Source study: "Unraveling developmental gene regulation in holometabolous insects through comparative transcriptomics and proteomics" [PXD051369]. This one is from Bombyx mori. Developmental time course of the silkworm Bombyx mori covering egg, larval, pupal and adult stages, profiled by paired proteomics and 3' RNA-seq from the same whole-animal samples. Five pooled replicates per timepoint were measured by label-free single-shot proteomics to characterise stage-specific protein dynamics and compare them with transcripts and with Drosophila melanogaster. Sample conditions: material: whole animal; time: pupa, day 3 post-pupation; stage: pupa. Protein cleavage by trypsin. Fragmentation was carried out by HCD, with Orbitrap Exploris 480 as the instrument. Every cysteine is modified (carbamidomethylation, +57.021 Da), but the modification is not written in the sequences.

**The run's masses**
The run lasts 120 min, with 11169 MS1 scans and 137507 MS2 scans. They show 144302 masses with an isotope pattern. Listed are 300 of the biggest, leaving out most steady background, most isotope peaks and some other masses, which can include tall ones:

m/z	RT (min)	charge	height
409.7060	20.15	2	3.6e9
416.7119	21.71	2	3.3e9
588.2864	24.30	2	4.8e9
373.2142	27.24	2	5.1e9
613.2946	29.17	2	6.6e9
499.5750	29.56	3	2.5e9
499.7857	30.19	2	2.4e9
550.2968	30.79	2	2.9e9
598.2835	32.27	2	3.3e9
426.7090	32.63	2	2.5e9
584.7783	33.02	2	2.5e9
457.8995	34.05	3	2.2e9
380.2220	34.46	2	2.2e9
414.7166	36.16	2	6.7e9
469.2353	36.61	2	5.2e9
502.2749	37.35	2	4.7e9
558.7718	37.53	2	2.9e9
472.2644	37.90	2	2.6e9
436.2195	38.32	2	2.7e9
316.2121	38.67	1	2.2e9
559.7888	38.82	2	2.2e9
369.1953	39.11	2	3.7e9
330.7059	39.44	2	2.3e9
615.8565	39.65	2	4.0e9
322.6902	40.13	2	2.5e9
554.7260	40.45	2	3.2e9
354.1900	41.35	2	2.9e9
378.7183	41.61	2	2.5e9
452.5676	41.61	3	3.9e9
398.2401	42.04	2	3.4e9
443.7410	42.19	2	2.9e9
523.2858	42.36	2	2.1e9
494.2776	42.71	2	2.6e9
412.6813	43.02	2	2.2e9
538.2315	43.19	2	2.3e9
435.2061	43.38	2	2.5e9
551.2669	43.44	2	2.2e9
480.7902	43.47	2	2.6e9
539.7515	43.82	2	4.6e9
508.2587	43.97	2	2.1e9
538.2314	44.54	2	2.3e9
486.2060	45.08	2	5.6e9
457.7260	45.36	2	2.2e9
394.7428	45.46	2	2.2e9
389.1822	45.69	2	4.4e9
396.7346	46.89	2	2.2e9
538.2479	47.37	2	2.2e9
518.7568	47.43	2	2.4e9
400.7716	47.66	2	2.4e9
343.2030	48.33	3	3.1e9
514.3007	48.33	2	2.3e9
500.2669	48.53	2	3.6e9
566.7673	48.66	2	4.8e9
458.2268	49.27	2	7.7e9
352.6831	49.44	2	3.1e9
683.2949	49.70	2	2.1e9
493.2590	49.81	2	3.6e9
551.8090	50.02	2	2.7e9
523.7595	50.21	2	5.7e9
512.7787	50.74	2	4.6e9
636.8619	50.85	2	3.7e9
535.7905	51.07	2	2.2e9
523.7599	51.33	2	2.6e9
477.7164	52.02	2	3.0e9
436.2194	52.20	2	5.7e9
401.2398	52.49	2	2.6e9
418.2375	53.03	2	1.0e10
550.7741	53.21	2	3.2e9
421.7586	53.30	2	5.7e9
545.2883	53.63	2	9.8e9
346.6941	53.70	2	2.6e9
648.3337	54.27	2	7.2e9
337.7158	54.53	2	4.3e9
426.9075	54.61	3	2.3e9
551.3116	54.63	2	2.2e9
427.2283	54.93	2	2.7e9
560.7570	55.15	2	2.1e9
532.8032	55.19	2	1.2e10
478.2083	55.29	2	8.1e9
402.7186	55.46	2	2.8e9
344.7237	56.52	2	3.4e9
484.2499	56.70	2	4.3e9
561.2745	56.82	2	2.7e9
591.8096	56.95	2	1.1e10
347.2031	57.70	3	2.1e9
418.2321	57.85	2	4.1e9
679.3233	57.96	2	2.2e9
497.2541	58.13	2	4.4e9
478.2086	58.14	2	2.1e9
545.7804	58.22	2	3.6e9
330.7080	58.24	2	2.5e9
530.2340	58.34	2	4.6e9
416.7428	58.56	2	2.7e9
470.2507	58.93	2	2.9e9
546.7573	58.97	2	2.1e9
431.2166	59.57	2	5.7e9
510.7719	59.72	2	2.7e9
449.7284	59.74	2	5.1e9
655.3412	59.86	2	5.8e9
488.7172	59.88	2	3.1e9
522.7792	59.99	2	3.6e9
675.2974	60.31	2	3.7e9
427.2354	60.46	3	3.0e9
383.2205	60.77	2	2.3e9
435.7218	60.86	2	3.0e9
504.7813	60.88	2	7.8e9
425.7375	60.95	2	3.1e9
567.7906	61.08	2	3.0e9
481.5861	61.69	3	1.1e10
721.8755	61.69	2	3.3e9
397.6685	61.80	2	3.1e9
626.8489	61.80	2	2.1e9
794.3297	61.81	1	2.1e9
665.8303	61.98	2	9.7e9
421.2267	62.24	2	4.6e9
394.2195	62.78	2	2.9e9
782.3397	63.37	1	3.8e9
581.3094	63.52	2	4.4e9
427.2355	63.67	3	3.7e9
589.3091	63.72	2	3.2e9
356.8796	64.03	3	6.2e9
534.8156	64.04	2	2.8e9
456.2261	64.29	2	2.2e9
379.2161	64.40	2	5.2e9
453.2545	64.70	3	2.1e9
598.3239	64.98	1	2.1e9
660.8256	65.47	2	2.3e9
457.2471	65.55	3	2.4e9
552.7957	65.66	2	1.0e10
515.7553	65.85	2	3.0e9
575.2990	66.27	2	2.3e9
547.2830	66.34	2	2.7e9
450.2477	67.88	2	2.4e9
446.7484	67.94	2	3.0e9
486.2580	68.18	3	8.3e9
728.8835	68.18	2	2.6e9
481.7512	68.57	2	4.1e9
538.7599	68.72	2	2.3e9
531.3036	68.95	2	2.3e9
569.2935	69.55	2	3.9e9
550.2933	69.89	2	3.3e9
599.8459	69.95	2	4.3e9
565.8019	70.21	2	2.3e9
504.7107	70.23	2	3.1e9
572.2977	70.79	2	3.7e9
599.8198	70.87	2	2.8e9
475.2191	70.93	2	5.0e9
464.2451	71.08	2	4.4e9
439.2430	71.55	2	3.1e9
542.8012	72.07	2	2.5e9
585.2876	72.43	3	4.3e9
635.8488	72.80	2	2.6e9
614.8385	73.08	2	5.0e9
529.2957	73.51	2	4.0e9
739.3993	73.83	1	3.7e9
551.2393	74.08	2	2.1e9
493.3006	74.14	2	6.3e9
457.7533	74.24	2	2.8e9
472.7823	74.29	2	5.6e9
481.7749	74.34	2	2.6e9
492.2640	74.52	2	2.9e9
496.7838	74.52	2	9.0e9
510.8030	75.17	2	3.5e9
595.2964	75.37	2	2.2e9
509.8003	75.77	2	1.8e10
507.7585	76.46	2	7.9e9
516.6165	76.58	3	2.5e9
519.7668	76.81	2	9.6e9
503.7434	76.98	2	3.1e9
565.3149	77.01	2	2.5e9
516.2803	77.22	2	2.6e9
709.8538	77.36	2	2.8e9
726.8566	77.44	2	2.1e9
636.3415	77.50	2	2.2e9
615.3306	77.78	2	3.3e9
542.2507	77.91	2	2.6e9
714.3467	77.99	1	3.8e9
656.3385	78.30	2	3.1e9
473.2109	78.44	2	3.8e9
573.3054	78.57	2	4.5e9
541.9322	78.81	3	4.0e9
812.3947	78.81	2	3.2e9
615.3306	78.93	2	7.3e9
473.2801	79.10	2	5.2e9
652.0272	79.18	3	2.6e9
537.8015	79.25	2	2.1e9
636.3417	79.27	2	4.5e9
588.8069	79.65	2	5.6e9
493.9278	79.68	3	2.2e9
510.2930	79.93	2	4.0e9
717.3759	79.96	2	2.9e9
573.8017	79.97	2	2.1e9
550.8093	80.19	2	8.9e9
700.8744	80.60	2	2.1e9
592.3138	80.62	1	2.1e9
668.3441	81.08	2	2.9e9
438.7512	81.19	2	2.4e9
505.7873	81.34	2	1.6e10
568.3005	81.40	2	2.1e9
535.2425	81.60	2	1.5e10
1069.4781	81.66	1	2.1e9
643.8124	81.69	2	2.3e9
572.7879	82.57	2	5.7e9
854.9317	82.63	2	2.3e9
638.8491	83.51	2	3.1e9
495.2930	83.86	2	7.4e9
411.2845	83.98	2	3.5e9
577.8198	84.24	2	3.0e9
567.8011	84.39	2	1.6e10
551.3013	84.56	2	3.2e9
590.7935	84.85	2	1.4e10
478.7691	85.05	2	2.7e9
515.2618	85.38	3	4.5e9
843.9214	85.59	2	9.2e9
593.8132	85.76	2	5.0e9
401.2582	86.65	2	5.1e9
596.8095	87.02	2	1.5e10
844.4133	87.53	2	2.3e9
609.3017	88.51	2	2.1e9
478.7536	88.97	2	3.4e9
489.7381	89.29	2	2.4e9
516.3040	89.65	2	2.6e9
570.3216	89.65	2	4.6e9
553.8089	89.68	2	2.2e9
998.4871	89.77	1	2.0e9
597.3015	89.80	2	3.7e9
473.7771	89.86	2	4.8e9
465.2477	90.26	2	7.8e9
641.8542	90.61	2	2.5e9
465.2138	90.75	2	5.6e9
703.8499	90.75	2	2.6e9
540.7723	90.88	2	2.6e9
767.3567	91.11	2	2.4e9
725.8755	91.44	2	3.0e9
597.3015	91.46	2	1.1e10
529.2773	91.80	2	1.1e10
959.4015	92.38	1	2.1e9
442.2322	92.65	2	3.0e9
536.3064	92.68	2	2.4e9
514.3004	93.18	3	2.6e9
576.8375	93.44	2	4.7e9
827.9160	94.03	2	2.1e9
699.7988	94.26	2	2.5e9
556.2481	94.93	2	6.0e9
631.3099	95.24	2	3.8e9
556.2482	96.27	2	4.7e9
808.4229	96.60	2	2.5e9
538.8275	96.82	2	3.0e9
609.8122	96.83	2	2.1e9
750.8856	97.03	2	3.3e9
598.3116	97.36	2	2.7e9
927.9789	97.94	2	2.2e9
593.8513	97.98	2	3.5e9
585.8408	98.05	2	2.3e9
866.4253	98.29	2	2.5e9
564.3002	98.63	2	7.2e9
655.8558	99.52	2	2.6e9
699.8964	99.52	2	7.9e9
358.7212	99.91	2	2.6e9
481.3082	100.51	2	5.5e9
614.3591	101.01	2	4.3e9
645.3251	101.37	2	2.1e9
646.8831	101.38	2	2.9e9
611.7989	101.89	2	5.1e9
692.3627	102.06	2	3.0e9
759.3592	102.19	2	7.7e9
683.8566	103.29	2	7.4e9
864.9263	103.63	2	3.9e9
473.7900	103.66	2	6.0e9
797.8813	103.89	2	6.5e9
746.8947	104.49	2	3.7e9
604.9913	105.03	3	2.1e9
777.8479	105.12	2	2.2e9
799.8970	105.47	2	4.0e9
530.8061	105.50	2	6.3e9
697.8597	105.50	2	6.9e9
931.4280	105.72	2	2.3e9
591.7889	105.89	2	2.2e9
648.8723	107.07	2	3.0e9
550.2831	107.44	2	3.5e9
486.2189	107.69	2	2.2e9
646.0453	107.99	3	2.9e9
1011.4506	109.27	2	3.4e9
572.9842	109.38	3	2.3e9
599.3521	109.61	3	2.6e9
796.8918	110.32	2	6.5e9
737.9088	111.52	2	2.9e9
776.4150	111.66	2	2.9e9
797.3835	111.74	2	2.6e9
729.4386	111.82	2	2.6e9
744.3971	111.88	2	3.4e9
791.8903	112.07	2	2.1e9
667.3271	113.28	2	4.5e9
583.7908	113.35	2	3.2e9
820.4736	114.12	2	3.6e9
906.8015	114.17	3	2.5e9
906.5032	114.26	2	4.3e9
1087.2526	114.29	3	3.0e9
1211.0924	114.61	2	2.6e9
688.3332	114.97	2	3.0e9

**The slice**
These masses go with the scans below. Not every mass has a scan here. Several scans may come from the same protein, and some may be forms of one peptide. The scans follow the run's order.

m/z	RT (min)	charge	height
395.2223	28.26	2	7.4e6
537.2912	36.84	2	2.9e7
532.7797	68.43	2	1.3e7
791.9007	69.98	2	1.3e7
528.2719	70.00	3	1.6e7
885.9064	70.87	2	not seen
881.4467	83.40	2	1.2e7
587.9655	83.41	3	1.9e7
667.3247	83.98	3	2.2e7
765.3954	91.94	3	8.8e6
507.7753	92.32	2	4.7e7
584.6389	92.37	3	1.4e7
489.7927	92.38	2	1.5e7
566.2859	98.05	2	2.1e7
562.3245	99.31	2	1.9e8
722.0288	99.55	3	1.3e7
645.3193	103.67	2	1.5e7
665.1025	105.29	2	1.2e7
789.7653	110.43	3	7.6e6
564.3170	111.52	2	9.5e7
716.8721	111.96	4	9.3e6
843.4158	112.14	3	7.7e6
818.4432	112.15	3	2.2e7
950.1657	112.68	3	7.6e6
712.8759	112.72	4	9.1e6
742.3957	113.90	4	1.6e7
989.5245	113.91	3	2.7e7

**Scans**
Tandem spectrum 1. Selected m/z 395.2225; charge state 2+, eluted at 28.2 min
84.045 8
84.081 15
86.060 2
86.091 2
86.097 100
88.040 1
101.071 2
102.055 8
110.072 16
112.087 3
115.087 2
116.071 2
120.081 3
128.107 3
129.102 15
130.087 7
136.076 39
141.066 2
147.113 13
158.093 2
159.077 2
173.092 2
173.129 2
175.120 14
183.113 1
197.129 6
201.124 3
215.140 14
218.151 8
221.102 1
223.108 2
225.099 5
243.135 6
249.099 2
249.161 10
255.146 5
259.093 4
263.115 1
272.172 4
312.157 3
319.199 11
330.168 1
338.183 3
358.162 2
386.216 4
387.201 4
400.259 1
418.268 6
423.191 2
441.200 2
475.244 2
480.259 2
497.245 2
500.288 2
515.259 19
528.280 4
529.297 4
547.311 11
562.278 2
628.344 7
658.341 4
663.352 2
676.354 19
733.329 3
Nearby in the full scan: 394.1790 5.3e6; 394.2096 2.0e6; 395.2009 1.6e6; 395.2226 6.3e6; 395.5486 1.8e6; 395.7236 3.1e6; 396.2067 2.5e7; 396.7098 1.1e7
Assigned peaks: 147.113 [y1], 218.151 [y2], 319.199 [y3], 418.268 [y4], 547.311 [y5], 676.354 [y6], 243.135 [b2], 129.102 [y1-H2O], 130.087 [y1-NH3], 201.124 [y2-NH3], 400.259 [y4-H2O], 529.297 [y5-H2O], 658.341 [y6-H2O], 330.168 [y6-NH3(2+)], 215.140 [a2], 386.216 [prec-H2O(2+)], 173.092 [internal TA], 259.093 [internal EE], 358.162 [internal EEV], 84.045 [immonium E-H2O], 84.081 [immonium K-NH3], 86.097 [immonium L/I], 102.055 [immonium E]
Possible sequences:
1. IEEVTAK: near certain, 99%

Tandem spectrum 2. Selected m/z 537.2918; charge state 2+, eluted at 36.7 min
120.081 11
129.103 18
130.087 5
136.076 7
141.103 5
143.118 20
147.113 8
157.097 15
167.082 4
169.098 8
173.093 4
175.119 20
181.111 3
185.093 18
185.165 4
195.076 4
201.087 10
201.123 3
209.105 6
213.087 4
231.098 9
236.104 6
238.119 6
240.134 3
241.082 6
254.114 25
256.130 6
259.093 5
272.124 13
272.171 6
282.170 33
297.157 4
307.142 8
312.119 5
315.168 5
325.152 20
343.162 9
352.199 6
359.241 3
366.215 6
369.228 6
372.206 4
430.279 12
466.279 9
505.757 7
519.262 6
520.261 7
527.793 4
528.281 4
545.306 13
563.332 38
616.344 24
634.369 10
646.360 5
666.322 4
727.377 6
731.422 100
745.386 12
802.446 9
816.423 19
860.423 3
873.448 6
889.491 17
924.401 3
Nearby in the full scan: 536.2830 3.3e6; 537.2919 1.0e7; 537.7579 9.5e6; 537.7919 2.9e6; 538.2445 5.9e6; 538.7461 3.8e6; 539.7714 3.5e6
Assigned peaks: 175.119 [y1], 272.171 [y2], 369.228 [y3], 466.279 [y4], 563.332 [y5], 282.170 [y5(2+)], 634.369 [y6], 731.422 [y7], 366.215 [y7(2+)], 889.491 [y9], 185.093 [b2], 272.124 [b3], 343.162 [b4], 352.199 [y3-NH3], 167.082 [b2-H2O], 254.114 [b3-H2O], 325.152 [b4-H2O], 157.097 [a2], 315.168 [a4], 528.281 [prec-H2O(2+)], 141.103 [internal AP-CO], 169.098 [internal AP], 238.119 [internal PSA-H2O], 240.134 [internal APA], 256.130 [internal PSA]
Possible sequences:
1. SPSAPAPPPPR: near certain, 99%

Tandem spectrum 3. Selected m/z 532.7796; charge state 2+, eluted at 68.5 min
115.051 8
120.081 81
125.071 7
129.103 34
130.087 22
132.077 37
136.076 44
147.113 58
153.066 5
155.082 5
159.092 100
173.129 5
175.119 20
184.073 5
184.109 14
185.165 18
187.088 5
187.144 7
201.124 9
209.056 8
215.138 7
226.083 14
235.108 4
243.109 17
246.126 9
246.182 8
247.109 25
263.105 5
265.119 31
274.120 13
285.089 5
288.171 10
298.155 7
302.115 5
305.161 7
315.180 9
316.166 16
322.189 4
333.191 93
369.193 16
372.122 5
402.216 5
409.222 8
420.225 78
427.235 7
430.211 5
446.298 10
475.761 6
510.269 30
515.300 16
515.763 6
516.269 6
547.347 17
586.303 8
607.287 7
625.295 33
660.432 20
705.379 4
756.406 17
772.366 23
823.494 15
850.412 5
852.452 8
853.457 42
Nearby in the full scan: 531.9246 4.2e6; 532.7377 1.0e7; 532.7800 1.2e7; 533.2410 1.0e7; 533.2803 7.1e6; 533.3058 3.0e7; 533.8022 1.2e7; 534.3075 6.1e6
Assigned peaks: 175.119 [y1], 322.189 [y2], 586.303 [y4], 756.406 [y6], 853.457 [y7], 427.235 [y7(2+)], 475.761 [y8(2+)], 305.161 [y2-NH3], 184.109 [a2], 120.081 [immonium F], 136.076 [immonium Y]
Possible sequences:
1. NPPGITYFR: near certain, 99%

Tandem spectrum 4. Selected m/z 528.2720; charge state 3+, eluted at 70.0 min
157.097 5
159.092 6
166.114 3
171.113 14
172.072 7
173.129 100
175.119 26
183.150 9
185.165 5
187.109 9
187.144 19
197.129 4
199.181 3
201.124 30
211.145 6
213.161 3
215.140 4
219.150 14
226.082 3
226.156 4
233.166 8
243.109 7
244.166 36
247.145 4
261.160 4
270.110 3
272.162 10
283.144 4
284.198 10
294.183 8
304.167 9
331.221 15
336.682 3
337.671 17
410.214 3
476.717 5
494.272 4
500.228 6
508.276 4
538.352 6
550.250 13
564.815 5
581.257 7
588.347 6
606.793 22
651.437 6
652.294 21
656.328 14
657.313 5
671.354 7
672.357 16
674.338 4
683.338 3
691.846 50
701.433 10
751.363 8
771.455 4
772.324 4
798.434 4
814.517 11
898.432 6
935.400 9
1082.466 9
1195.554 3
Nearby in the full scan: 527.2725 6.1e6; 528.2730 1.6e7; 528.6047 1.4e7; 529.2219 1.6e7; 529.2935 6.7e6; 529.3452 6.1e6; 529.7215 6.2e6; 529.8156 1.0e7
Assigned peaks: 175.119 [y1], 331.221 [y2], 166.114 [y2(2+)], 674.338 [y5], 337.671 [y5(2+)], 476.717 [y7(2+)], 550.250 [y8(2+)], 606.793 [y9(2+)], 656.328 [y10(2+)], 691.846 [y11(2+)], 201.124 [b2], 272.162 [b3], 657.313 [y5-NH3], 935.400 [y7-NH3], 1082.466 [y8-NH3], 1195.554 [y9-NH3], 683.338 [y11-NH3(2+)], 173.129 [a2], 244.166 [a3], 171.113 [internal VA], 185.165 [internal VL-CO], 213.161 [internal VL], 233.166 [internal LF-CO], 261.160 [internal LF], 284.198 [internal AVL]
Possible sequences:
1. TVAVLFYDNNDRR: near certain, 99%
Likely co-fragmented peptide: GVFVAGDDFK (2+), giving 157.097 [b2], 294.183 [y2], 304.167 [b3], 581.257 [y5], 652.294 [y6], 751.363 [y7], 898.432 [y8]

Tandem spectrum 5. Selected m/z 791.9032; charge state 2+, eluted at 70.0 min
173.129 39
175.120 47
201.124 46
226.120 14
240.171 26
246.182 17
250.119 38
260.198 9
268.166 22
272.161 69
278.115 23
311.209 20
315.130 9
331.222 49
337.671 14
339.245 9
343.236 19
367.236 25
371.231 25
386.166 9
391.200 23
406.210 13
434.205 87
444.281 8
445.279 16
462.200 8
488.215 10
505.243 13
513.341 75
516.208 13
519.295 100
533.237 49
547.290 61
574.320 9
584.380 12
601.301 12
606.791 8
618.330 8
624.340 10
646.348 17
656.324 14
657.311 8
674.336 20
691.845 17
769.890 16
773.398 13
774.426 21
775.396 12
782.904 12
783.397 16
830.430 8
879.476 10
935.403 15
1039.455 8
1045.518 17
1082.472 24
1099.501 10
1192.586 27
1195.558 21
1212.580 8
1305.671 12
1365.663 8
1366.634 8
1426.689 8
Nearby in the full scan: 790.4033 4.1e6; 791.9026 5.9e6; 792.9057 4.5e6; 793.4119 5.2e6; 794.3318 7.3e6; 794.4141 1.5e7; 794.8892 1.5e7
Same neutral mass as scan 4, at another charge and at about the same time. The peaks in common include that scan's b2, b3, y1, y2, y5, y9(2+), y10(2+) and y11(2+).
Assigned peaks: 175.120 [y1], 331.222 [y2], 674.336 [y5], 1099.501 [y8], 1212.580 [y9], 606.791 [y9(2+)], 656.324 [y10(2+)], 691.845 [y11(2+)], 201.124 [b2], 272.161 [b3], 371.231 [b4], 657.311 [y5-NH3], 935.403 [y7-NH3], 1082.472 [y8-NH3], 1195.558 [y9-NH3], 1365.663 [y11-NH3], 173.129 [a2], 343.236 [a4], 782.904 [prec-H2O(2+)], 783.397 [prec-NH3(2+)]
Possible sequences:
1. TVAVLFYDNNDRR: near certain, 99%

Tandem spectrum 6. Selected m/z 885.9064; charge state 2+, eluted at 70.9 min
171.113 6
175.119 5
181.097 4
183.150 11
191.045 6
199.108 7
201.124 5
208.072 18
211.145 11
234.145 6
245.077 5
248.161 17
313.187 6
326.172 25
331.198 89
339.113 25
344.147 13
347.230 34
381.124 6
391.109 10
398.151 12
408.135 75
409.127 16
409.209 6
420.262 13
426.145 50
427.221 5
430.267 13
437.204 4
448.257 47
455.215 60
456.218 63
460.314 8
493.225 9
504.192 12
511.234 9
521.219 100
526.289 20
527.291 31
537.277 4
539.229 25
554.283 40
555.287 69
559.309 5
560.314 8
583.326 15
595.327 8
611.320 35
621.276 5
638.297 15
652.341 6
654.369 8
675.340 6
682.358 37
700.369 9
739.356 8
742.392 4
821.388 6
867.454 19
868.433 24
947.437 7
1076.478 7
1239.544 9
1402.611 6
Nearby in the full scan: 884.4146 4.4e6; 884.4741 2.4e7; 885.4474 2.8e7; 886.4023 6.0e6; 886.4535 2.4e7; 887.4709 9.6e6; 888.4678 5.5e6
Assigned peaks: 947.437 [y8], 1076.478 [y9], 1239.544 [y10], 1402.611 [y11], 171.113 [b2], 437.204 [y7-NH3(2+)]
Possible sequences:
1. GIPTYYEGNLEEEEK: very likely, 90%

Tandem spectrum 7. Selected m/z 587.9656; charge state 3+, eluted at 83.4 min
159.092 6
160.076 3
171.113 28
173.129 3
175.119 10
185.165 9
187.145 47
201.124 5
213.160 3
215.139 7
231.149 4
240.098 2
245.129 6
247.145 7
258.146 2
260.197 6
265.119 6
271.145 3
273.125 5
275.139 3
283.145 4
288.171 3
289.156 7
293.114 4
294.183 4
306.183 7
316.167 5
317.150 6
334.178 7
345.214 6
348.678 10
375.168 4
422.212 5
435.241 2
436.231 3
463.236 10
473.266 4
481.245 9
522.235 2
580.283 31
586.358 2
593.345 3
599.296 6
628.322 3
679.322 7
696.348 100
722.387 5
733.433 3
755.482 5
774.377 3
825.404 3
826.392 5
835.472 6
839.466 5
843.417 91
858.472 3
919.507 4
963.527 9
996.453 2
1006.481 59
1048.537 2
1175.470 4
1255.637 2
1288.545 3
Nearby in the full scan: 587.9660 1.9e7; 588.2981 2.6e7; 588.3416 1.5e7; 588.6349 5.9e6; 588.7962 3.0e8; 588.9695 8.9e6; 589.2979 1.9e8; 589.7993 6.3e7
Assigned peaks: 260.197 [y2], 187.145 [y3(2+)], 839.466 [y7], 1255.637 [y11], 628.322 [y11(2+)], 774.377 [y13(2+)], 215.139 [b2]
Possible sequences:
1. TIYEGDLMHEEAILK: very likely, 90%

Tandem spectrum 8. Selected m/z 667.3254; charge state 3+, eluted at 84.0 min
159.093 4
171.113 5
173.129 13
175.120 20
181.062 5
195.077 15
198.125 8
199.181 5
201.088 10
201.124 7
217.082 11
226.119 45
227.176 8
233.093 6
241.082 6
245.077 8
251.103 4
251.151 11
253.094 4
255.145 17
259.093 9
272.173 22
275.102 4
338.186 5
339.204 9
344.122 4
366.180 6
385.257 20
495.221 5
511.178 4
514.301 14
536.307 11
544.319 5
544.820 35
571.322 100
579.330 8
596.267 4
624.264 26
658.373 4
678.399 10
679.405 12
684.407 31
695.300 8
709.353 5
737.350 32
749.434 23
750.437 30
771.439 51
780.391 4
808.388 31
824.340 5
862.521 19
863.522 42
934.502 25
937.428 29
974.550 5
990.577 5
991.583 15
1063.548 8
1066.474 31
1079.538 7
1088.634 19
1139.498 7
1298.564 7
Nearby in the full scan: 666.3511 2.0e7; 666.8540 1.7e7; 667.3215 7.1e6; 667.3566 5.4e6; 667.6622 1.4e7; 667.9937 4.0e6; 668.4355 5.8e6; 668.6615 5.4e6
Assigned peaks: 175.120 [y1], 272.173 [y2], 385.257 [y3], 514.301 [y4], 571.322 [y5], 684.407 [y6], 771.439 [y7], 934.502 [y8], 1063.548 [y9], 251.151 [b2], 366.180 [b3], 495.221 [b4], 624.264 [b5], 737.350 [b6], 808.388 [b7], 937.428 [b8], 1066.474 [b9], 255.145 [y2-NH3], 1298.564 [b11-H2O], 338.186 [a3], 596.267 [a5], 709.353 [a6], 780.391 [a7], 171.113 [internal LG], 173.129 [internal SL-CO], 201.088 [internal AE], 201.124 [internal SL], 233.093 [internal YS-H2O], 241.082 [internal EE-H2O], 251.103 [internal YS], 253.094 [internal HD], 259.093 [internal EE], 511.178 [internal HDEE]
Possible sequences:
1. IHDEELAEEYSLGELPR: near certain, 99%
Likely co-fragmented peptide: DEPQLAVQLYR (2+), giving 245.077 [b2], 579.330 [y4], 678.399 [y5], 749.434 [y6], 862.521 [y7], 990.577 [y8]

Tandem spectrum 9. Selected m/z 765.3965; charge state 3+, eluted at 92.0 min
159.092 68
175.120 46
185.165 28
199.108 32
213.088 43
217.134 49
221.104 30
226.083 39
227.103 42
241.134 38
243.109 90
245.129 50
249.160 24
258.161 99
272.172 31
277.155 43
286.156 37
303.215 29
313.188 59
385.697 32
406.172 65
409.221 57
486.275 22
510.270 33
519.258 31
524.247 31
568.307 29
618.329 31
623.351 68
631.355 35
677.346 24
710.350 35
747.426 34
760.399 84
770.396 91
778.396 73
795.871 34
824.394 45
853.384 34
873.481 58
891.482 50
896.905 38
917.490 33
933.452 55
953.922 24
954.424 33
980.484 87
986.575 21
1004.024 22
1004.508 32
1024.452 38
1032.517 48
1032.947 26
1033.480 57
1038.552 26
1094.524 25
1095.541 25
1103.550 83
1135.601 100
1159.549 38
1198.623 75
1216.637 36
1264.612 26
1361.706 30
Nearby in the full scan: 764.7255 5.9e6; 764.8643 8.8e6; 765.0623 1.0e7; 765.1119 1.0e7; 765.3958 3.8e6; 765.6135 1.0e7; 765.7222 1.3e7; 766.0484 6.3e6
Assigned peaks: 303.215 [y2], 631.355 [y5], 760.399 [y6], 873.481 [y7], 986.575 [y8], 1004.024 [y17(2+)], 286.156 [b2], 1094.524 [b9], 710.350 [b12(2+)], 258.161 [a2], 159.092 [immonium W]
Possible sequences:
1. WVLDLHDSQPDIIENVDRK as its M+2 isotope: very likely, 90%

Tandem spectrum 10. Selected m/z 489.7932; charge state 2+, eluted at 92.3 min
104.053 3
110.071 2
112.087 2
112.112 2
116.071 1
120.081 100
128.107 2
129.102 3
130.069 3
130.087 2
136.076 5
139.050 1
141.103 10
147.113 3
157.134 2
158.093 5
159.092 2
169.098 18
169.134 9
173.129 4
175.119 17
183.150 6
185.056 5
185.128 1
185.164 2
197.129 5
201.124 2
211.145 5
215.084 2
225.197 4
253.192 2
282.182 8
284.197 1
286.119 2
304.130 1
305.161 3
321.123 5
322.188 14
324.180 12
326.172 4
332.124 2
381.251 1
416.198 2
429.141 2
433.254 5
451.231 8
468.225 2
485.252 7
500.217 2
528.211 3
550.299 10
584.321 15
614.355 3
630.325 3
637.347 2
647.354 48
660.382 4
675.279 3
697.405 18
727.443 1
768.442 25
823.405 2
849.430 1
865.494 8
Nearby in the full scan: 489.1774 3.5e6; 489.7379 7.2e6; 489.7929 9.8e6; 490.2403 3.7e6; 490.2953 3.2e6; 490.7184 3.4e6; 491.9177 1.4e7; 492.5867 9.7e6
Assigned peaks: 175.119 [y1], 322.188 [y2], 485.252 [y3], 584.321 [y4], 697.405 [y5], 768.442 [y6], 865.494 [y7], 433.254 [y7(2+)], 211.145 [b2], 282.182 [b3], 158.093 [y1-NH3], 305.161 [y2-NH3], 468.225 [y3-NH3], 183.150 [a2], 141.103 [internal PA-CO], 157.134 [internal AI-CO], 169.098 [internal PA], 185.128 [internal AI], 284.197 [internal AIV], 381.251 [internal PAIV], 112.087 [immonium R-NH3], 120.081 [immonium F], 136.076 [immonium Y]
Possible sequences:
1. LPAIVYFR: near certain, 99%

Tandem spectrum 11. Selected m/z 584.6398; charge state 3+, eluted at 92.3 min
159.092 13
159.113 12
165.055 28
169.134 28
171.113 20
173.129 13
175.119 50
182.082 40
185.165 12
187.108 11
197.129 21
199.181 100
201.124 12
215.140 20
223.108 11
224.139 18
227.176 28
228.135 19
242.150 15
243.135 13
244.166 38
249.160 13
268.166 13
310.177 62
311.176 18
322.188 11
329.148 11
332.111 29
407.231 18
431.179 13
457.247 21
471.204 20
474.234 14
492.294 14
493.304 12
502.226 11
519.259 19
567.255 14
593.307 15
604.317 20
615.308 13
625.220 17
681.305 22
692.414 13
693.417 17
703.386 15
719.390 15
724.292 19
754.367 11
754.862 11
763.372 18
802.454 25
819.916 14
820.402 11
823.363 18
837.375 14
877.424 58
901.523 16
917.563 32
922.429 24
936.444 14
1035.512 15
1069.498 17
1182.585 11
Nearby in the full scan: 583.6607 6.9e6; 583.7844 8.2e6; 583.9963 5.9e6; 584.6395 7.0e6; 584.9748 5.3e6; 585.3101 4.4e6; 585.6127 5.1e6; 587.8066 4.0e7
Assigned peaks: 310.177 [y2], 457.247 [y3], 604.317 [y4], 703.386 [y5], 802.454 [y6], 901.523 [y7], 763.372 [y12(2+)], 819.916 [y13(2+)], 227.176 [b2], 754.367 [y12-H2O(2+)], 754.862 [y12-NH3(2+)], 199.181 [a2]
Possible sequences:
1. ILEENDHVVVFFYK: near certain, 99%

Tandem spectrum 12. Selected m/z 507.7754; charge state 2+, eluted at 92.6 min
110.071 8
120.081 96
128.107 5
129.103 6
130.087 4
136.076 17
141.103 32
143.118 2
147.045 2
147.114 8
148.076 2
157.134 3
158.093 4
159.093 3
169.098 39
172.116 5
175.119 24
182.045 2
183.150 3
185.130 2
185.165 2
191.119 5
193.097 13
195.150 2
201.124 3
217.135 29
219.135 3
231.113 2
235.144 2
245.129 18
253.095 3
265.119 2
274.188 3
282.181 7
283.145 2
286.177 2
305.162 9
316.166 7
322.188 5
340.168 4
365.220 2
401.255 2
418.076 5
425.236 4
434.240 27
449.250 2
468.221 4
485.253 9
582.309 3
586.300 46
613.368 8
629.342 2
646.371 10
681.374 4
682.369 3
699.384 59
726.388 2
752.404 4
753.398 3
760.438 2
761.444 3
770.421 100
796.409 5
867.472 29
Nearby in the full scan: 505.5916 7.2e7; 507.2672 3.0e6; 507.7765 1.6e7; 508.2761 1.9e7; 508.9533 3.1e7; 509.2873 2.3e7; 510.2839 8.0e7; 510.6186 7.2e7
Assigned peaks: 175.119 [y1], 322.188 [y2], 485.253 [y3], 586.300 [y4], 699.384 [y5], 770.421 [y6], 867.472 [y7], 434.240 [y7(2+)], 245.129 [b2], 316.166 [b3], 158.093 [y1-NH3], 305.162 [y2-NH3], 468.221 [y3-NH3], 681.374 [y5-H2O], 752.404 [y6-H2O], 753.398 [y6-NH3], 425.236 [y7-H2O(2+)], 217.135 [a2], 141.103 [internal PA-CO], 157.134 [internal AL-CO], 169.098 [internal PA], 185.130 [internal AL], 265.119 [internal TY], 282.181 [internal PAL], 286.177 [internal ALT], 120.081 [immonium F], 136.076 [immonium Y]
Possible sequences:
1. FPALTYFR: near certain, 99%

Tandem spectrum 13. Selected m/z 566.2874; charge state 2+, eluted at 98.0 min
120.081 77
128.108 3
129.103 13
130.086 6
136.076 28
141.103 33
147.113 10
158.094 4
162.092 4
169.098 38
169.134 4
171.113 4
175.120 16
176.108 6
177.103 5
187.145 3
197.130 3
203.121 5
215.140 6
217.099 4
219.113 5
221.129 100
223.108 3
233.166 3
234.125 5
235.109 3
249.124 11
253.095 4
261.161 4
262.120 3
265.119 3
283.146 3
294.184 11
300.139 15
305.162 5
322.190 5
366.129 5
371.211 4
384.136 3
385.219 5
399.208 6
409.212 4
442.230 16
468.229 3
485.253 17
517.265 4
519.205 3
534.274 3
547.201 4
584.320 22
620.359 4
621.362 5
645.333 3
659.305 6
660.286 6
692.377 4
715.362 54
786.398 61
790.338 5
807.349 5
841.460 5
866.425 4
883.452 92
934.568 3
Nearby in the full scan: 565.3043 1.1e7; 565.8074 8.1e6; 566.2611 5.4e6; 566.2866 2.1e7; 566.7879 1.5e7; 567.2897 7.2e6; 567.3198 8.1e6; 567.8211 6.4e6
Assigned peaks: 175.120 [y1], 322.190 [y2], 485.253 [y3], 584.320 [y4], 715.362 [y5], 786.398 [y6], 883.452 [y7], 442.230 [y7(2+)], 249.124 [b2], 158.094 [y1-NH3], 305.162 [y2-NH3], 468.229 [y3-NH3], 866.425 [y7-NH3], 399.208 [b4-H2O], 221.129 [a2], 141.103 [internal PA-CO], 169.098 [internal PA], 300.139 [internal PAM], 120.081 [immonium F], 136.076 [immonium Y]
Possible sequences:
1. TFPAMVYFR: near certain, 99%
Likely co-fragmented peptide: YMDHIFVMSYDFK (3+), giving 147.113 [y1], 294.184 [y2], 409.212 [y3], 547.201 [b4], 659.305 [y5], 660.286 [b5], 807.349 [b6]

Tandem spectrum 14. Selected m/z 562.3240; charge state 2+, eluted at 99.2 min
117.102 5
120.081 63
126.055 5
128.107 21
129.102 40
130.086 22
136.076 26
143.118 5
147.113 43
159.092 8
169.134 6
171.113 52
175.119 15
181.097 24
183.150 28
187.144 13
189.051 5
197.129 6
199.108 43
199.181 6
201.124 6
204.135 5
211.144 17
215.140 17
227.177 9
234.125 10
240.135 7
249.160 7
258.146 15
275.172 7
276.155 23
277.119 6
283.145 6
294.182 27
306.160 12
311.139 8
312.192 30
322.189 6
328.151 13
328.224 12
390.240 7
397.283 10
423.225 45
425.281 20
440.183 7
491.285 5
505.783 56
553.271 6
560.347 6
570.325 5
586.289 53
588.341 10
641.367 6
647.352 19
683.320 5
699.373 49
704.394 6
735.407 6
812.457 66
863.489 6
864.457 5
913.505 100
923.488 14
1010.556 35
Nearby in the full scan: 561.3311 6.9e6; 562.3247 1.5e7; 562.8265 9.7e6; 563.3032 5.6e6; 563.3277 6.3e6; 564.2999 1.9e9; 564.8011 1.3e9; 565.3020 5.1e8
Assigned peaks: 147.113 [y1], 276.155 [y2], 423.225 [y3], 586.289 [y4], 699.373 [y5], 812.457 [y6], 913.505 [y7], 1010.556 [y8], 505.783 [y8(2+)], 211.144 [b2], 312.192 [b3], 425.281 [b4], 129.102 [y1-H2O], 130.086 [y1-NH3], 258.146 [y2-H2O], 294.182 [b3-H2O], 183.150 [a2], 397.283 [a4], 171.113 [internal PT-CO], 181.097 [internal PT-H2O], 187.144 [internal TL-CO], 197.129 [internal TL-H2O], 199.108 [internal PT], 199.181 [internal LL-CO], 215.140 [internal TL], 227.177 [internal LL], 277.119 [internal FE], 283.145 [internal YF-CO], 311.139 [internal YF], 328.224 [internal TLL], 390.240 [internal LLY], 440.183 [internal YFE], 491.285 [internal TLLY], 588.341 [internal PTLLY], 735.407 [internal PTLLYF], 120.081 [immonium F], 136.076 [immonium Y]
Possible sequences:
1. IPTLLYFEK: near certain, 99%

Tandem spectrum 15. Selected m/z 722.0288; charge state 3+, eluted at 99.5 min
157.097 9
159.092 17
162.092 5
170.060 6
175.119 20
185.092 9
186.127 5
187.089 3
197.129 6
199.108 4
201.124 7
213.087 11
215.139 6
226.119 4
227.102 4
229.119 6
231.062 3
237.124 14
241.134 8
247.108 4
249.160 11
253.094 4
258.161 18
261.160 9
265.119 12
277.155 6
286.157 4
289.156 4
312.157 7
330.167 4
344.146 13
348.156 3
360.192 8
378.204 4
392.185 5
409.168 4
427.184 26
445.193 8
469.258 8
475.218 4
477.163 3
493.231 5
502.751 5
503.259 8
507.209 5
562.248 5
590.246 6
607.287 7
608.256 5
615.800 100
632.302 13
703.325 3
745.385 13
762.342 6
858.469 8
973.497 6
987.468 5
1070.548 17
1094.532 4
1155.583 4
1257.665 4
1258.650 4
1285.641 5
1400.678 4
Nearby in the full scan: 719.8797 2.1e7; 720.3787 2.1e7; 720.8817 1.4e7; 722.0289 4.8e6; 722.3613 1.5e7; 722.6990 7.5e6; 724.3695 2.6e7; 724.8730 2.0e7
Assigned peaks: 175.119 [y1], 503.259 [y4], 632.302 [y5], 745.385 [y6], 858.469 [y7], 973.497 [y8], 1070.548 [y9], 1285.641 [y11], 1400.678 [y12], 286.157 [b2], 1094.532 [b9], 258.161 [a2], 159.092 [immonium W]
Possible sequences:
1. WVLDLHDSQPDIIENVDR: near certain, 99%

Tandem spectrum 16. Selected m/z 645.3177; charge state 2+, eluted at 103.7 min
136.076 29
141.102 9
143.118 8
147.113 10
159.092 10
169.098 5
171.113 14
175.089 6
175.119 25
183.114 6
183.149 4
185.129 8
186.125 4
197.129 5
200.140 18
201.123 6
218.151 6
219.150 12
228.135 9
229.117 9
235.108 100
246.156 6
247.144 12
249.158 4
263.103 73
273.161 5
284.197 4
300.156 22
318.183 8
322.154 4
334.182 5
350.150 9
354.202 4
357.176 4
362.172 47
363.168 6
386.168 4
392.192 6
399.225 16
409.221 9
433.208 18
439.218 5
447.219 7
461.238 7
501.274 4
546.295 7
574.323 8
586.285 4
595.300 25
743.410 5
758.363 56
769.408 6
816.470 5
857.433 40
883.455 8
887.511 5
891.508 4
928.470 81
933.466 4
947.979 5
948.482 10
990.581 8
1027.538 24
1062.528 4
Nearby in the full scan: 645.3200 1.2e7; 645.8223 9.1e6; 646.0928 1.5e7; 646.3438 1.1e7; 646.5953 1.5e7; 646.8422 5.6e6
Assigned peaks: 175.119 [y1], 246.156 [y2], 409.221 [y3], 595.300 [y4], 758.363 [y5], 857.433 [y6], 928.470 [y7], 1027.538 [y8], 263.103 [b2], 362.172 [b3], 433.208 [b4], 392.192 [y3-NH3], 235.108 [a2], 143.118 [internal VA-CO], 171.113 [internal VA], 219.150 [internal FV-CO], 247.144 [internal FV], 318.183 [internal FVA], 322.154 [internal YW-CO], 350.150 [internal YW], 136.076 [immonium Y], 159.092 [immonium W]
Possible sequences:
1. DFVAVYWYAR: near certain, 99%

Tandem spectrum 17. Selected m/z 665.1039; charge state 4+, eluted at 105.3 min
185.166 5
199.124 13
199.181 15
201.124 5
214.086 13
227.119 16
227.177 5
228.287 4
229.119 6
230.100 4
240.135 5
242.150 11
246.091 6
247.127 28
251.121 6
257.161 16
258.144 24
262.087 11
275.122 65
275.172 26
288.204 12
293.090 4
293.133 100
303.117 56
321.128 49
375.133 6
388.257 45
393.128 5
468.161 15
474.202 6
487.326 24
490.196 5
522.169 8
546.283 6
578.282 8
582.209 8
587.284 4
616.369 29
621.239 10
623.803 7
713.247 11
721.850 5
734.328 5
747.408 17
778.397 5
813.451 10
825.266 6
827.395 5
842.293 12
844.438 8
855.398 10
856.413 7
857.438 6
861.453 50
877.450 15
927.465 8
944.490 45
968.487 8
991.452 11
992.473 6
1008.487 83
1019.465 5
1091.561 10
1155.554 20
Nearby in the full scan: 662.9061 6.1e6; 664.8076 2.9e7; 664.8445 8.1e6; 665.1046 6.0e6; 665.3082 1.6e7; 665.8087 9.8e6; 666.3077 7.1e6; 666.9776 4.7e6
Assigned peaks: 288.204 [y2], 721.850 [y11(2+)], 778.397 [y12(2+)], 227.177 [b2], 1091.561 [y18-H2O(2+)], 199.181 [a2]
Possible sequences:
1. LIETTPYLAVIFYDKDDKQDIR as its M+1 isotope: long shot, 30%

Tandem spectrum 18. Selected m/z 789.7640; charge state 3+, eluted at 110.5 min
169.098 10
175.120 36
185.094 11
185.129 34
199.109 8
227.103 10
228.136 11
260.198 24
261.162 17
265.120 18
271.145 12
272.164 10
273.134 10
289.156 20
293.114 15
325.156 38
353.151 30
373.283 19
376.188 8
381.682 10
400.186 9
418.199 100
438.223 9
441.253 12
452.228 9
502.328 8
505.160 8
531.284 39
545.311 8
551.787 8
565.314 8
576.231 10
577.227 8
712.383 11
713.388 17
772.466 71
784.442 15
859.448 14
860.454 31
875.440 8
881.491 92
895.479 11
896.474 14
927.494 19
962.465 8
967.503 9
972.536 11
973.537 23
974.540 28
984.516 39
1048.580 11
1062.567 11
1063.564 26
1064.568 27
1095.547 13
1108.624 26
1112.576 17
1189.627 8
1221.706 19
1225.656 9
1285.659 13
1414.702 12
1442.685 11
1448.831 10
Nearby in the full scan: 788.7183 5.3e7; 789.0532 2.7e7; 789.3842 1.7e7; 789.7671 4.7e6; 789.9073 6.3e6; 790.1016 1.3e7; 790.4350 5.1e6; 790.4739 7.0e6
Assigned peaks: 175.120 [y1], 784.442 [y6], 881.491 [y7], 441.253 [y7(2+)], 1108.624 [y9], 1221.706 [y10], 1448.831 [y12], 1048.580 [y19(2+)], 185.129 [b2], 272.164 [b3]
Possible sequences:
1. IASPEAAAAHNIINIPSLVYFR: very likely, 90%

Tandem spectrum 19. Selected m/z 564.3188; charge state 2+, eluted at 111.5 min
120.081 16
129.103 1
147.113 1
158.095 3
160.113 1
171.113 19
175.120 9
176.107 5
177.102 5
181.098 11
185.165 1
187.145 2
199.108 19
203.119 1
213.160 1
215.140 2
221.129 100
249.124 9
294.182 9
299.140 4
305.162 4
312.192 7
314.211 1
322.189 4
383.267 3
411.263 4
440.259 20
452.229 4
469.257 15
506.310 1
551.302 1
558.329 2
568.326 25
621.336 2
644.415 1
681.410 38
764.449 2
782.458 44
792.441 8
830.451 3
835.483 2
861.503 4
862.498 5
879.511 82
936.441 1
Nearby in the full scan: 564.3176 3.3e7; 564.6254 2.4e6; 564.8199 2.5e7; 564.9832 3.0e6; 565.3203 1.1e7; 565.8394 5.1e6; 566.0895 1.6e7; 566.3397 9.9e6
Assigned peaks: 175.120 [y1], 322.189 [y2], 469.257 [y3], 568.326 [y4], 681.410 [y5], 782.458 [y6], 879.511 [y7], 440.259 [y7(2+)], 249.124 [b2], 158.095 [y1-NH3], 305.162 [y2-NH3], 452.229 [y3-NH3], 551.302 [y4-NH3], 764.449 [y6-H2O], 861.503 [y7-H2O], 221.129 [a2], 171.113 [internal PT-CO], 181.098 [internal PT-H2O], 185.165 [internal LV-CO], 187.145 [internal TL-CO], 199.108 [internal PT], 213.160 [internal LV], 215.140 [internal TL], 294.182 [internal PTL-H2O], 312.192 [internal PTL], 411.263 [internal PTLV], 558.329 [internal PTLVF], 120.081 [immonium F]
Possible sequences:
1. TFPTLVFFR: near certain, 99%

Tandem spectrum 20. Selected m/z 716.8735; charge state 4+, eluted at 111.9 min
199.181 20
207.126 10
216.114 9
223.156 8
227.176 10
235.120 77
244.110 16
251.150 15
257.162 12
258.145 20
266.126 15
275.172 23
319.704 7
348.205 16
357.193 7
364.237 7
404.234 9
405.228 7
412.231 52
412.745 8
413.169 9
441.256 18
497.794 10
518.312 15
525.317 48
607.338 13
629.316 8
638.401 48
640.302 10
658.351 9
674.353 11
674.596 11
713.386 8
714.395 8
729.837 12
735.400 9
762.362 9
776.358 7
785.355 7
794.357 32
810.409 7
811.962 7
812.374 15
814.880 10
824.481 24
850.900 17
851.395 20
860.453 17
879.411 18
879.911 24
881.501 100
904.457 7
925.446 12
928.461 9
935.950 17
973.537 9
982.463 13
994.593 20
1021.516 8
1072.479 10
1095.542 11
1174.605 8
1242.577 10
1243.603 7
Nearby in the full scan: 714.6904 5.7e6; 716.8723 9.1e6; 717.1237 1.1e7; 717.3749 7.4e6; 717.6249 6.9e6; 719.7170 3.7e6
Assigned peaks: 275.172 [y2], 412.231 [y3], 525.317 [y4], 638.401 [y5], 319.704 [y5(2+)], 824.481 [y6], 412.745 [y6(2+)], 881.501 [y7], 441.256 [y7(2+)], 994.593 [y8], 497.794 [y8(2+)], 811.962 [y13(2+)], 674.353 [y22(4+)], 405.228 [b4], 518.312 [b5], 810.409 [b7], 982.463 [b9], 1095.542 [b10], 1242.577 [b11], 814.880 [b14(2+)], 879.411 [b15(2+)], 935.950 [b16(2+)], 257.162 [y2-H2O], 258.145 [y2-NH3], 404.234 [y6-NH3(2+)], 199.181 [internal LL-CO], 207.126 [internal PH-CO], 216.114 [internal GW-CO], 223.156 [internal HI-CO], 227.176 [internal LL], 235.120 [internal PH], 244.110 [internal GW], 251.150 [internal HI], 266.126 [internal HQ], 348.205 [internal IPH], 357.193 [internal LGW], 364.237 [internal LLH], 879.911 [b15(2+) 13C]
Possible sequences:
1. GIPHIYEGDLM[Oxidation]KEEELLGWLLHQK: near certain, 99%

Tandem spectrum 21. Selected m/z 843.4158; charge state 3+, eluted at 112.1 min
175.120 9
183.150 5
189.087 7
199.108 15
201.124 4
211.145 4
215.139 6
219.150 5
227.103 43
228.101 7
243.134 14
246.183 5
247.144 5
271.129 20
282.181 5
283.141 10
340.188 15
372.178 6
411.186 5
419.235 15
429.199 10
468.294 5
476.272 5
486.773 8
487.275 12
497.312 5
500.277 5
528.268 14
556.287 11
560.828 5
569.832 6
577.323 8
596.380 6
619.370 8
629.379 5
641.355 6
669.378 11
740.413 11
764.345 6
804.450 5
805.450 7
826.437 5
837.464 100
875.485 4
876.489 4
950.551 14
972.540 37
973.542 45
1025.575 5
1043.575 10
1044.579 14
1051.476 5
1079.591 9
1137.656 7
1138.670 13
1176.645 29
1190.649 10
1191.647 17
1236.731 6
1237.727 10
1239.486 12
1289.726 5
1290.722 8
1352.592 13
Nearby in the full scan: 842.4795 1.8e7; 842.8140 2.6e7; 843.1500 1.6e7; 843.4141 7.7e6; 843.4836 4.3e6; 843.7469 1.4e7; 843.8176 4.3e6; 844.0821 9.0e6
Assigned peaks: 175.120 [y1], 556.287 [y4], 669.378 [y5], 740.413 [y6], 837.464 [y7], 419.235 [y7(2+)], 950.551 [y8], 1079.591 [y9], 1176.645 [y10], 1289.726 [y11], 189.087 [b2], 1352.592 [b12], 282.181 [internal LPA], 340.188 [internal LPE]
Possible sequences:
1. TSDN[Deamidated]GIDKEYDLPELPALAFYR: likely, 80%

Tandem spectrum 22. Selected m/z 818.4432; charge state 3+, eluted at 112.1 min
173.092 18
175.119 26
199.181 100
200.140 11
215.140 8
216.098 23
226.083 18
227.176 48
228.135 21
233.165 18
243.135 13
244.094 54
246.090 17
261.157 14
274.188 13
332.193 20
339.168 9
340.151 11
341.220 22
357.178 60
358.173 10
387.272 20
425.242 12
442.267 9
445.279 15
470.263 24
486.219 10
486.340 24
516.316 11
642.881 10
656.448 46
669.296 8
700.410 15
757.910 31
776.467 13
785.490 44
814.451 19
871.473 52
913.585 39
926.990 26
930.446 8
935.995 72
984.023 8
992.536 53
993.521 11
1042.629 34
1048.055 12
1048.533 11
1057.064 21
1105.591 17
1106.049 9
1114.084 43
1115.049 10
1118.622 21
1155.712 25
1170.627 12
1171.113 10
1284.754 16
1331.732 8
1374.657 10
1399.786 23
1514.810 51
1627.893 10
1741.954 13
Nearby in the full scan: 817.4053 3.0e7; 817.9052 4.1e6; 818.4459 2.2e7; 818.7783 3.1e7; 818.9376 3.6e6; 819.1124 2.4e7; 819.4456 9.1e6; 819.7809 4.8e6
Assigned peaks: 175.119 [y1], 274.188 [y2], 387.272 [y3], 486.340 [y4], 656.448 [y6], 785.490 [y7], 913.585 [y8], 1042.629 [y9], 1155.712 [y10], 1284.754 [y11], 642.881 [y11(2+)], 1399.786 [y12], 1514.810 [y13], 757.910 [y13(2+)], 1627.893 [y14], 814.451 [y14(2+)], 1741.954 [y15], 871.473 [y15(2+)], 935.995 [y16(2+)], 992.536 [y17(2+)], 1057.064 [y18(2+)], 1114.084 [y19(2+)], 1170.627 [y20(2+)], 227.176 [b2], 341.220 [b3], 470.263 [b4], 926.990 [y16-H2O(2+)], 984.023 [y17-NH3(2+)], 1048.055 [y18-H2O(2+)], 199.181 [a2], 442.267 [a4], 200.140 [internal LN-CO], 215.140 [internal EL-CO], 216.098 [internal NE-CO], 226.083 [internal NE-H2O], 228.135 [internal LN], 243.135 [internal EL], 244.094 [internal NE], 339.168 [internal LNE-H2O], 357.178 [internal LNE], 486.219 [internal NELE]
Possible sequences:
1. ILNELENIDDELEKEGIVIVR: near certain, 99%
Likely co-fragmented peptide: TAMNVNDIFLAIANK (2+), giving 173.092 [b2], 261.157 [y2], 332.193 [y3], 445.279 [y4], 516.316 [y5], 776.467 [y7], 1118.622 [y10], 1331.732 [y12]

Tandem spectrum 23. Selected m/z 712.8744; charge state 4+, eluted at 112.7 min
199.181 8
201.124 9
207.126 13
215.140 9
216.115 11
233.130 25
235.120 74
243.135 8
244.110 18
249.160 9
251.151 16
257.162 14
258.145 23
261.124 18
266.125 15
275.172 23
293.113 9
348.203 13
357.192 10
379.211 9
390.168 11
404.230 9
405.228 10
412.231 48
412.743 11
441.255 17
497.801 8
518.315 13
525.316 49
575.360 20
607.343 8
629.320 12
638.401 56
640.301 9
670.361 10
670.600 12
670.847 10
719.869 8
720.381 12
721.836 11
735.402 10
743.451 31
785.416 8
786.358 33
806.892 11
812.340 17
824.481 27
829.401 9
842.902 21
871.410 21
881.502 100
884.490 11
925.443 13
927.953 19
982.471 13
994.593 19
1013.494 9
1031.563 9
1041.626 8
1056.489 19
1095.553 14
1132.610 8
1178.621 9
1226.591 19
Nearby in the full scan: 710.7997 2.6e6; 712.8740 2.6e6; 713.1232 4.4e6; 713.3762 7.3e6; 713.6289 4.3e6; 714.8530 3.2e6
Relative to scan 20, the neutral mass is about 16.00 Da lighter. The peaks in common include scan 20's y4, y5, y6, y6(2+), y7, y7(2+), y8 and y8(2+). Shifted by that mass, divided by the ion's charge: scan 20's b11 to 1226.591, b14(2+) to 806.892, b15(2+) to 871.410, b16(2+) to 927.953.
Assigned peaks: 275.172 [y2], 412.231 [y3], 525.316 [y4], 638.401 [y5], 824.481 [y6], 412.743 [y6(2+)], 881.502 [y7], 441.255 [y7(2+)], 994.593 [y8], 497.801 [y8(2+)], 405.228 [b4], 518.315 [b5], 982.471 [b9], 1095.553 [b10], 1226.591 [b11], 806.892 [b14(2+)], 871.410 [b15(2+)], 927.953 [b16(2+)], 257.162 [y2-H2O], 258.145 [y2-NH3], 404.230 [y6-NH3(2+)], 207.126 [internal PH-CO], 215.140 [internal EL-CO], 216.115 [internal GW-CO], 235.120 [internal PH], 243.135 [internal EL], 244.110 [internal GW], 251.151 [internal HI], 266.125 [internal HQ], 293.113 [internal YE], 348.203 [internal IPH], 357.192 [internal LGW], 379.211 [internal LHQ]
Possible sequences:
1. GIPHIYEGDLMKEEELLGWLLHQK: near certain, 99%

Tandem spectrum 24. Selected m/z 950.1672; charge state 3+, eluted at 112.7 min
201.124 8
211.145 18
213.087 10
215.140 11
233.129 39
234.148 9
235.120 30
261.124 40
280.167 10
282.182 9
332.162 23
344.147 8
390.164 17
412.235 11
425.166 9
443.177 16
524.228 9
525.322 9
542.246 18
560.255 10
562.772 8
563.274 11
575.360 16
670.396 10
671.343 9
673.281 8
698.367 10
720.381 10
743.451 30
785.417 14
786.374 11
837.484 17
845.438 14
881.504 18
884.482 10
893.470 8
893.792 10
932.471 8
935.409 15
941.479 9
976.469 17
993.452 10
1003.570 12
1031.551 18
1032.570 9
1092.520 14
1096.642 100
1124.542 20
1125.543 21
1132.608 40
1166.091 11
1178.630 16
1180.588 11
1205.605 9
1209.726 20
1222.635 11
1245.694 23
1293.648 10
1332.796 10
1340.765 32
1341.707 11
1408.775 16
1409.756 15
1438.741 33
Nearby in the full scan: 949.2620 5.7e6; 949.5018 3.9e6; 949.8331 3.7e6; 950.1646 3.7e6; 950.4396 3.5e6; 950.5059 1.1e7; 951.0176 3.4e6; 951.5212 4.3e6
Same neutral mass as scan 23, in a different charge state and at about the same time. Recurring here: that scan's y3, y4 and y7.
Assigned peaks: 412.235 [y3], 525.322 [y4], 881.504 [y7], 1166.091 [y19(2+)], 1222.635 [y20(2+)], 893.470 [y22(3+)]
Possible sequences:
1. GIPHIYEGDLMKEEELLGWLLHQK: toss-up, 60%

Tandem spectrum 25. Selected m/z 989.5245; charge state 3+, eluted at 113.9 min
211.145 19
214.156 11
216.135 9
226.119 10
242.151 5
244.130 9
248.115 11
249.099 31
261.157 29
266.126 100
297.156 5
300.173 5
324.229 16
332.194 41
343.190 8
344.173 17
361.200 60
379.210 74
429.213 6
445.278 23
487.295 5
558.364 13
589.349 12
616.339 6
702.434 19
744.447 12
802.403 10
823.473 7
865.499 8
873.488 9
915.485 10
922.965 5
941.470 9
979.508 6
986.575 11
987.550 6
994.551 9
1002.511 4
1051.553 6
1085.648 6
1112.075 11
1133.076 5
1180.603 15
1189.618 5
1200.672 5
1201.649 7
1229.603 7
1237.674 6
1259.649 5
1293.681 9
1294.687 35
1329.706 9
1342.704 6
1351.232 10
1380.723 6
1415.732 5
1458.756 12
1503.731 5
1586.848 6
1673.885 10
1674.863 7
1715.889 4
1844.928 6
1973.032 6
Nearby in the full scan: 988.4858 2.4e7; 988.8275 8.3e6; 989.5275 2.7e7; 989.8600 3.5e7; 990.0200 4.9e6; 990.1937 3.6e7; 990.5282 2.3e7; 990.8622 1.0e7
Assigned peaks: 261.157 [y2], 332.194 [y3], 445.278 [y4], 558.364 [y5], 744.447 [y6], 873.488 [y7], 986.575 [y8], 1085.648 [y9], 1200.672 [y10], 1329.706 [y11], 1458.756 [y12], 1586.848 [y13], 1673.885 [y14], 1973.032 [y17], 1133.076 [y19(2+)], 1189.618 [y20(2+)], 1294.687 [y22(2+)], 1351.232 [y23(2+)], 266.126 [b2], 379.210 [b3], 589.349 [b5], 702.434 [b6], 865.499 [b7], 994.551 [b8], 1051.553 [b9], 1180.603 [b10], 1293.681 [b11], 1380.723 [b12], 941.470 [b16(2+)], 1112.075 [b19(2+)], 244.130 [y2-NH3], 1342.704 [y23-NH3(2+)], 248.115 [b2-H2O], 249.099 [b2-NH3], 361.200 [b3-H2O], 211.145 [internal IP], 214.156 [internal QI-CO], 216.135 [internal SK], 242.151 [internal QI], 300.173 [internal WL], 324.229 [internal IPI], 429.213 [internal LEW], 487.295 [internal PIIY], 616.339 [internal PIIYE]
Possible sequences:
1. HQIPIIYEGELSKEEDVLEWLIANK: near certain, 99%

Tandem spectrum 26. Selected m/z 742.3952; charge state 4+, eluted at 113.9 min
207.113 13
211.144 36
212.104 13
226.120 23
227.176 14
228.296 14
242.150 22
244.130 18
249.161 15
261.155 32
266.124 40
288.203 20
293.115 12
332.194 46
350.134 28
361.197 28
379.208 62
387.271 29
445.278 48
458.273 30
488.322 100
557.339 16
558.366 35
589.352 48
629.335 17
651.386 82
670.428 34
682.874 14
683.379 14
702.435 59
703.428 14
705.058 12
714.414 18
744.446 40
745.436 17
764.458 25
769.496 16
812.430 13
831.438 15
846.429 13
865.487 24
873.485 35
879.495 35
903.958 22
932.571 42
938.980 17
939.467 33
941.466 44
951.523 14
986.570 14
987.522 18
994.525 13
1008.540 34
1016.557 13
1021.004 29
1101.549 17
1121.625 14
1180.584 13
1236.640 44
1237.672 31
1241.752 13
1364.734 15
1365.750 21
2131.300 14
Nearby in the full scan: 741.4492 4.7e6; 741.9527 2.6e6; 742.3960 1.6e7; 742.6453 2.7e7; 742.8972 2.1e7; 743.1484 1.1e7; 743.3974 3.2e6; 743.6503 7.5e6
The same neutral mass as scan 25, at another charge and at about the same time. The peaks in common include scan 25's b16(2+), y2, y3, y4, y5, y6, y7 and y8.
Assigned peaks: 261.155 [y2], 332.194 [y3], 445.278 [y4], 558.366 [y5], 744.446 [y6], 873.485 [y7], 986.570 [y8], 266.124 [b2], 379.208 [b3], 589.352 [b5], 702.435 [b6], 865.487 [b7], 994.525 [b8], 1180.584 [b10], 941.466 [b16(2+)], 244.130 [y2-NH3], 361.197 [b3-H2O], 350.134 [internal YEG]
Possible sequences:
1. HQIPIIYEGELSKEEDVLEWLIANK: near certain, 99%

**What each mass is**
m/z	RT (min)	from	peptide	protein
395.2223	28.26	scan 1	IEEVTAK	Thioredoxin domain-containing protein (A0A8R2DP23)
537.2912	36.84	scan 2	SPSAPAPPPPR	Thioredoxin domain-containing protein (A0A8R2DP23)
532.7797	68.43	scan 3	NPPGITYFR	Thioredoxin domain-containing protein (A0A8R2DP23)
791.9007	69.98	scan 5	TVAVLFYDNNDRR	Thioredoxin domain-containing protein (A0A8R2DP23)
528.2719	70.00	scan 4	TVAVLFYDNNDRR	Thioredoxin domain-containing protein (A0A8R2DP23)
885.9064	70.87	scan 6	GIPTYYEGNLEEEEK	Thioredoxin domain-containing protein (A0A8R2DP23)
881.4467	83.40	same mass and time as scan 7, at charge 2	TIYEGDLMHEEAILK	Thioredoxin domain-containing protein (A0A8R2DP23)
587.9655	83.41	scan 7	TIYEGDLMHEEAILK	Thioredoxin domain-containing protein (A0A8R2DP23)
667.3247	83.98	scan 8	IHDEELAEEYSLGELPR	Thioredoxin domain-containing protein (A0A8R2DP23)
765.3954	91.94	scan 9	WVLDLHDSQPDIIENVDRK as its M+2 isotope	Thioredoxin domain-containing protein (A0A8R2DP23)
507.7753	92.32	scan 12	FPALTYFR	Thioredoxin domain-containing protein (A0A8R2DP23)
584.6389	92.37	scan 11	ILEENDHVVVFFYK	Thioredoxin domain-containing protein (A0A8R2DP23)
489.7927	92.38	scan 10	LPAIVYFR	Thioredoxin domain-containing protein (A0A8R2DP23)
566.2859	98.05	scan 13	TFPAMVYFR	Thioredoxin domain-containing protein (A0A8R2DP23)
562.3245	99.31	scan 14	IPTLLYFEK	Thioredoxin domain-containing protein (A0A8R2DP23)
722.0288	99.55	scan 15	WVLDLHDSQPDIIENVDR	Thioredoxin domain-containing protein (A0A8R2DP23)
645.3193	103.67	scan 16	DFVAVYWYAR	Thioredoxin domain-containing protein (A0A8R2DP23)
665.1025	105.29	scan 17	LIETTPYLAVIFYDKDDKQDIR as its M+1 isotope (only a guess)	Thioredoxin domain-containing protein (A0A8R2DP23), if the peptide is right
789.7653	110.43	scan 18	IASPEAAAAHNIINIPSLVYFR	Thioredoxin domain-containing protein (A0A8R2DP23)
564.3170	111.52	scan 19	TFPTLVFFR	Thioredoxin domain-containing protein (A0A8R2DP23)
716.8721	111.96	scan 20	GIPHIYEGDLM[Oxidation]KEEELLGWLLHQK	Thioredoxin domain-containing protein (A0A8R2DP23)
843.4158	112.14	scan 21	TSDN[Deamidated]GIDKEYDLPELPALAFYR (uncertain)	Thioredoxin domain-containing protein (A0A8R2DP23), if the peptide is right
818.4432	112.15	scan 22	ILNELENIDDELEKEGIVIVR	Thioredoxin domain-containing protein (A0A8R2DP23)
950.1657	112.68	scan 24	GIPHIYEGDLMKEEELLGWLLHQK (uncertain)	Thioredoxin domain-containing protein (A0A8R2DP23), if the peptide is right
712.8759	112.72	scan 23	GIPHIYEGDLMKEEELLGWLLHQK	Thioredoxin domain-containing protein (A0A8R2DP23)
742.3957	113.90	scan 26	HQIPIIYEGELSKEEDVLEWLIANK	Thioredoxin domain-containing protein (A0A8R2DP23)
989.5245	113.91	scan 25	HQIPIIYEGELSKEEDVLEWLIANK	Thioredoxin domain-containing protein (A0A8R2DP23)

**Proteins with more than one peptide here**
- Scans 1, 2, 3, 4, 5, 6, 7, 8, 9, 10, 11, 12, 13, 14, 15, 16, 18, 19, 20, 22, 23, 25 and 26: 20 peptides of Thioredoxin domain-containing protein (A0A8R2DP23). These scans cover residues 22-32, 37-43, 53-62, 105-112, 210-226, 232-256, 387-399, 438-461, 552-575, 613-633, 754-762, 806-819, 875-908, 1074-1082, 1429-1437, 1525-1546 and 1646-1653 of its 1723 residues. Scans 17, 21 and 24 may belong here too.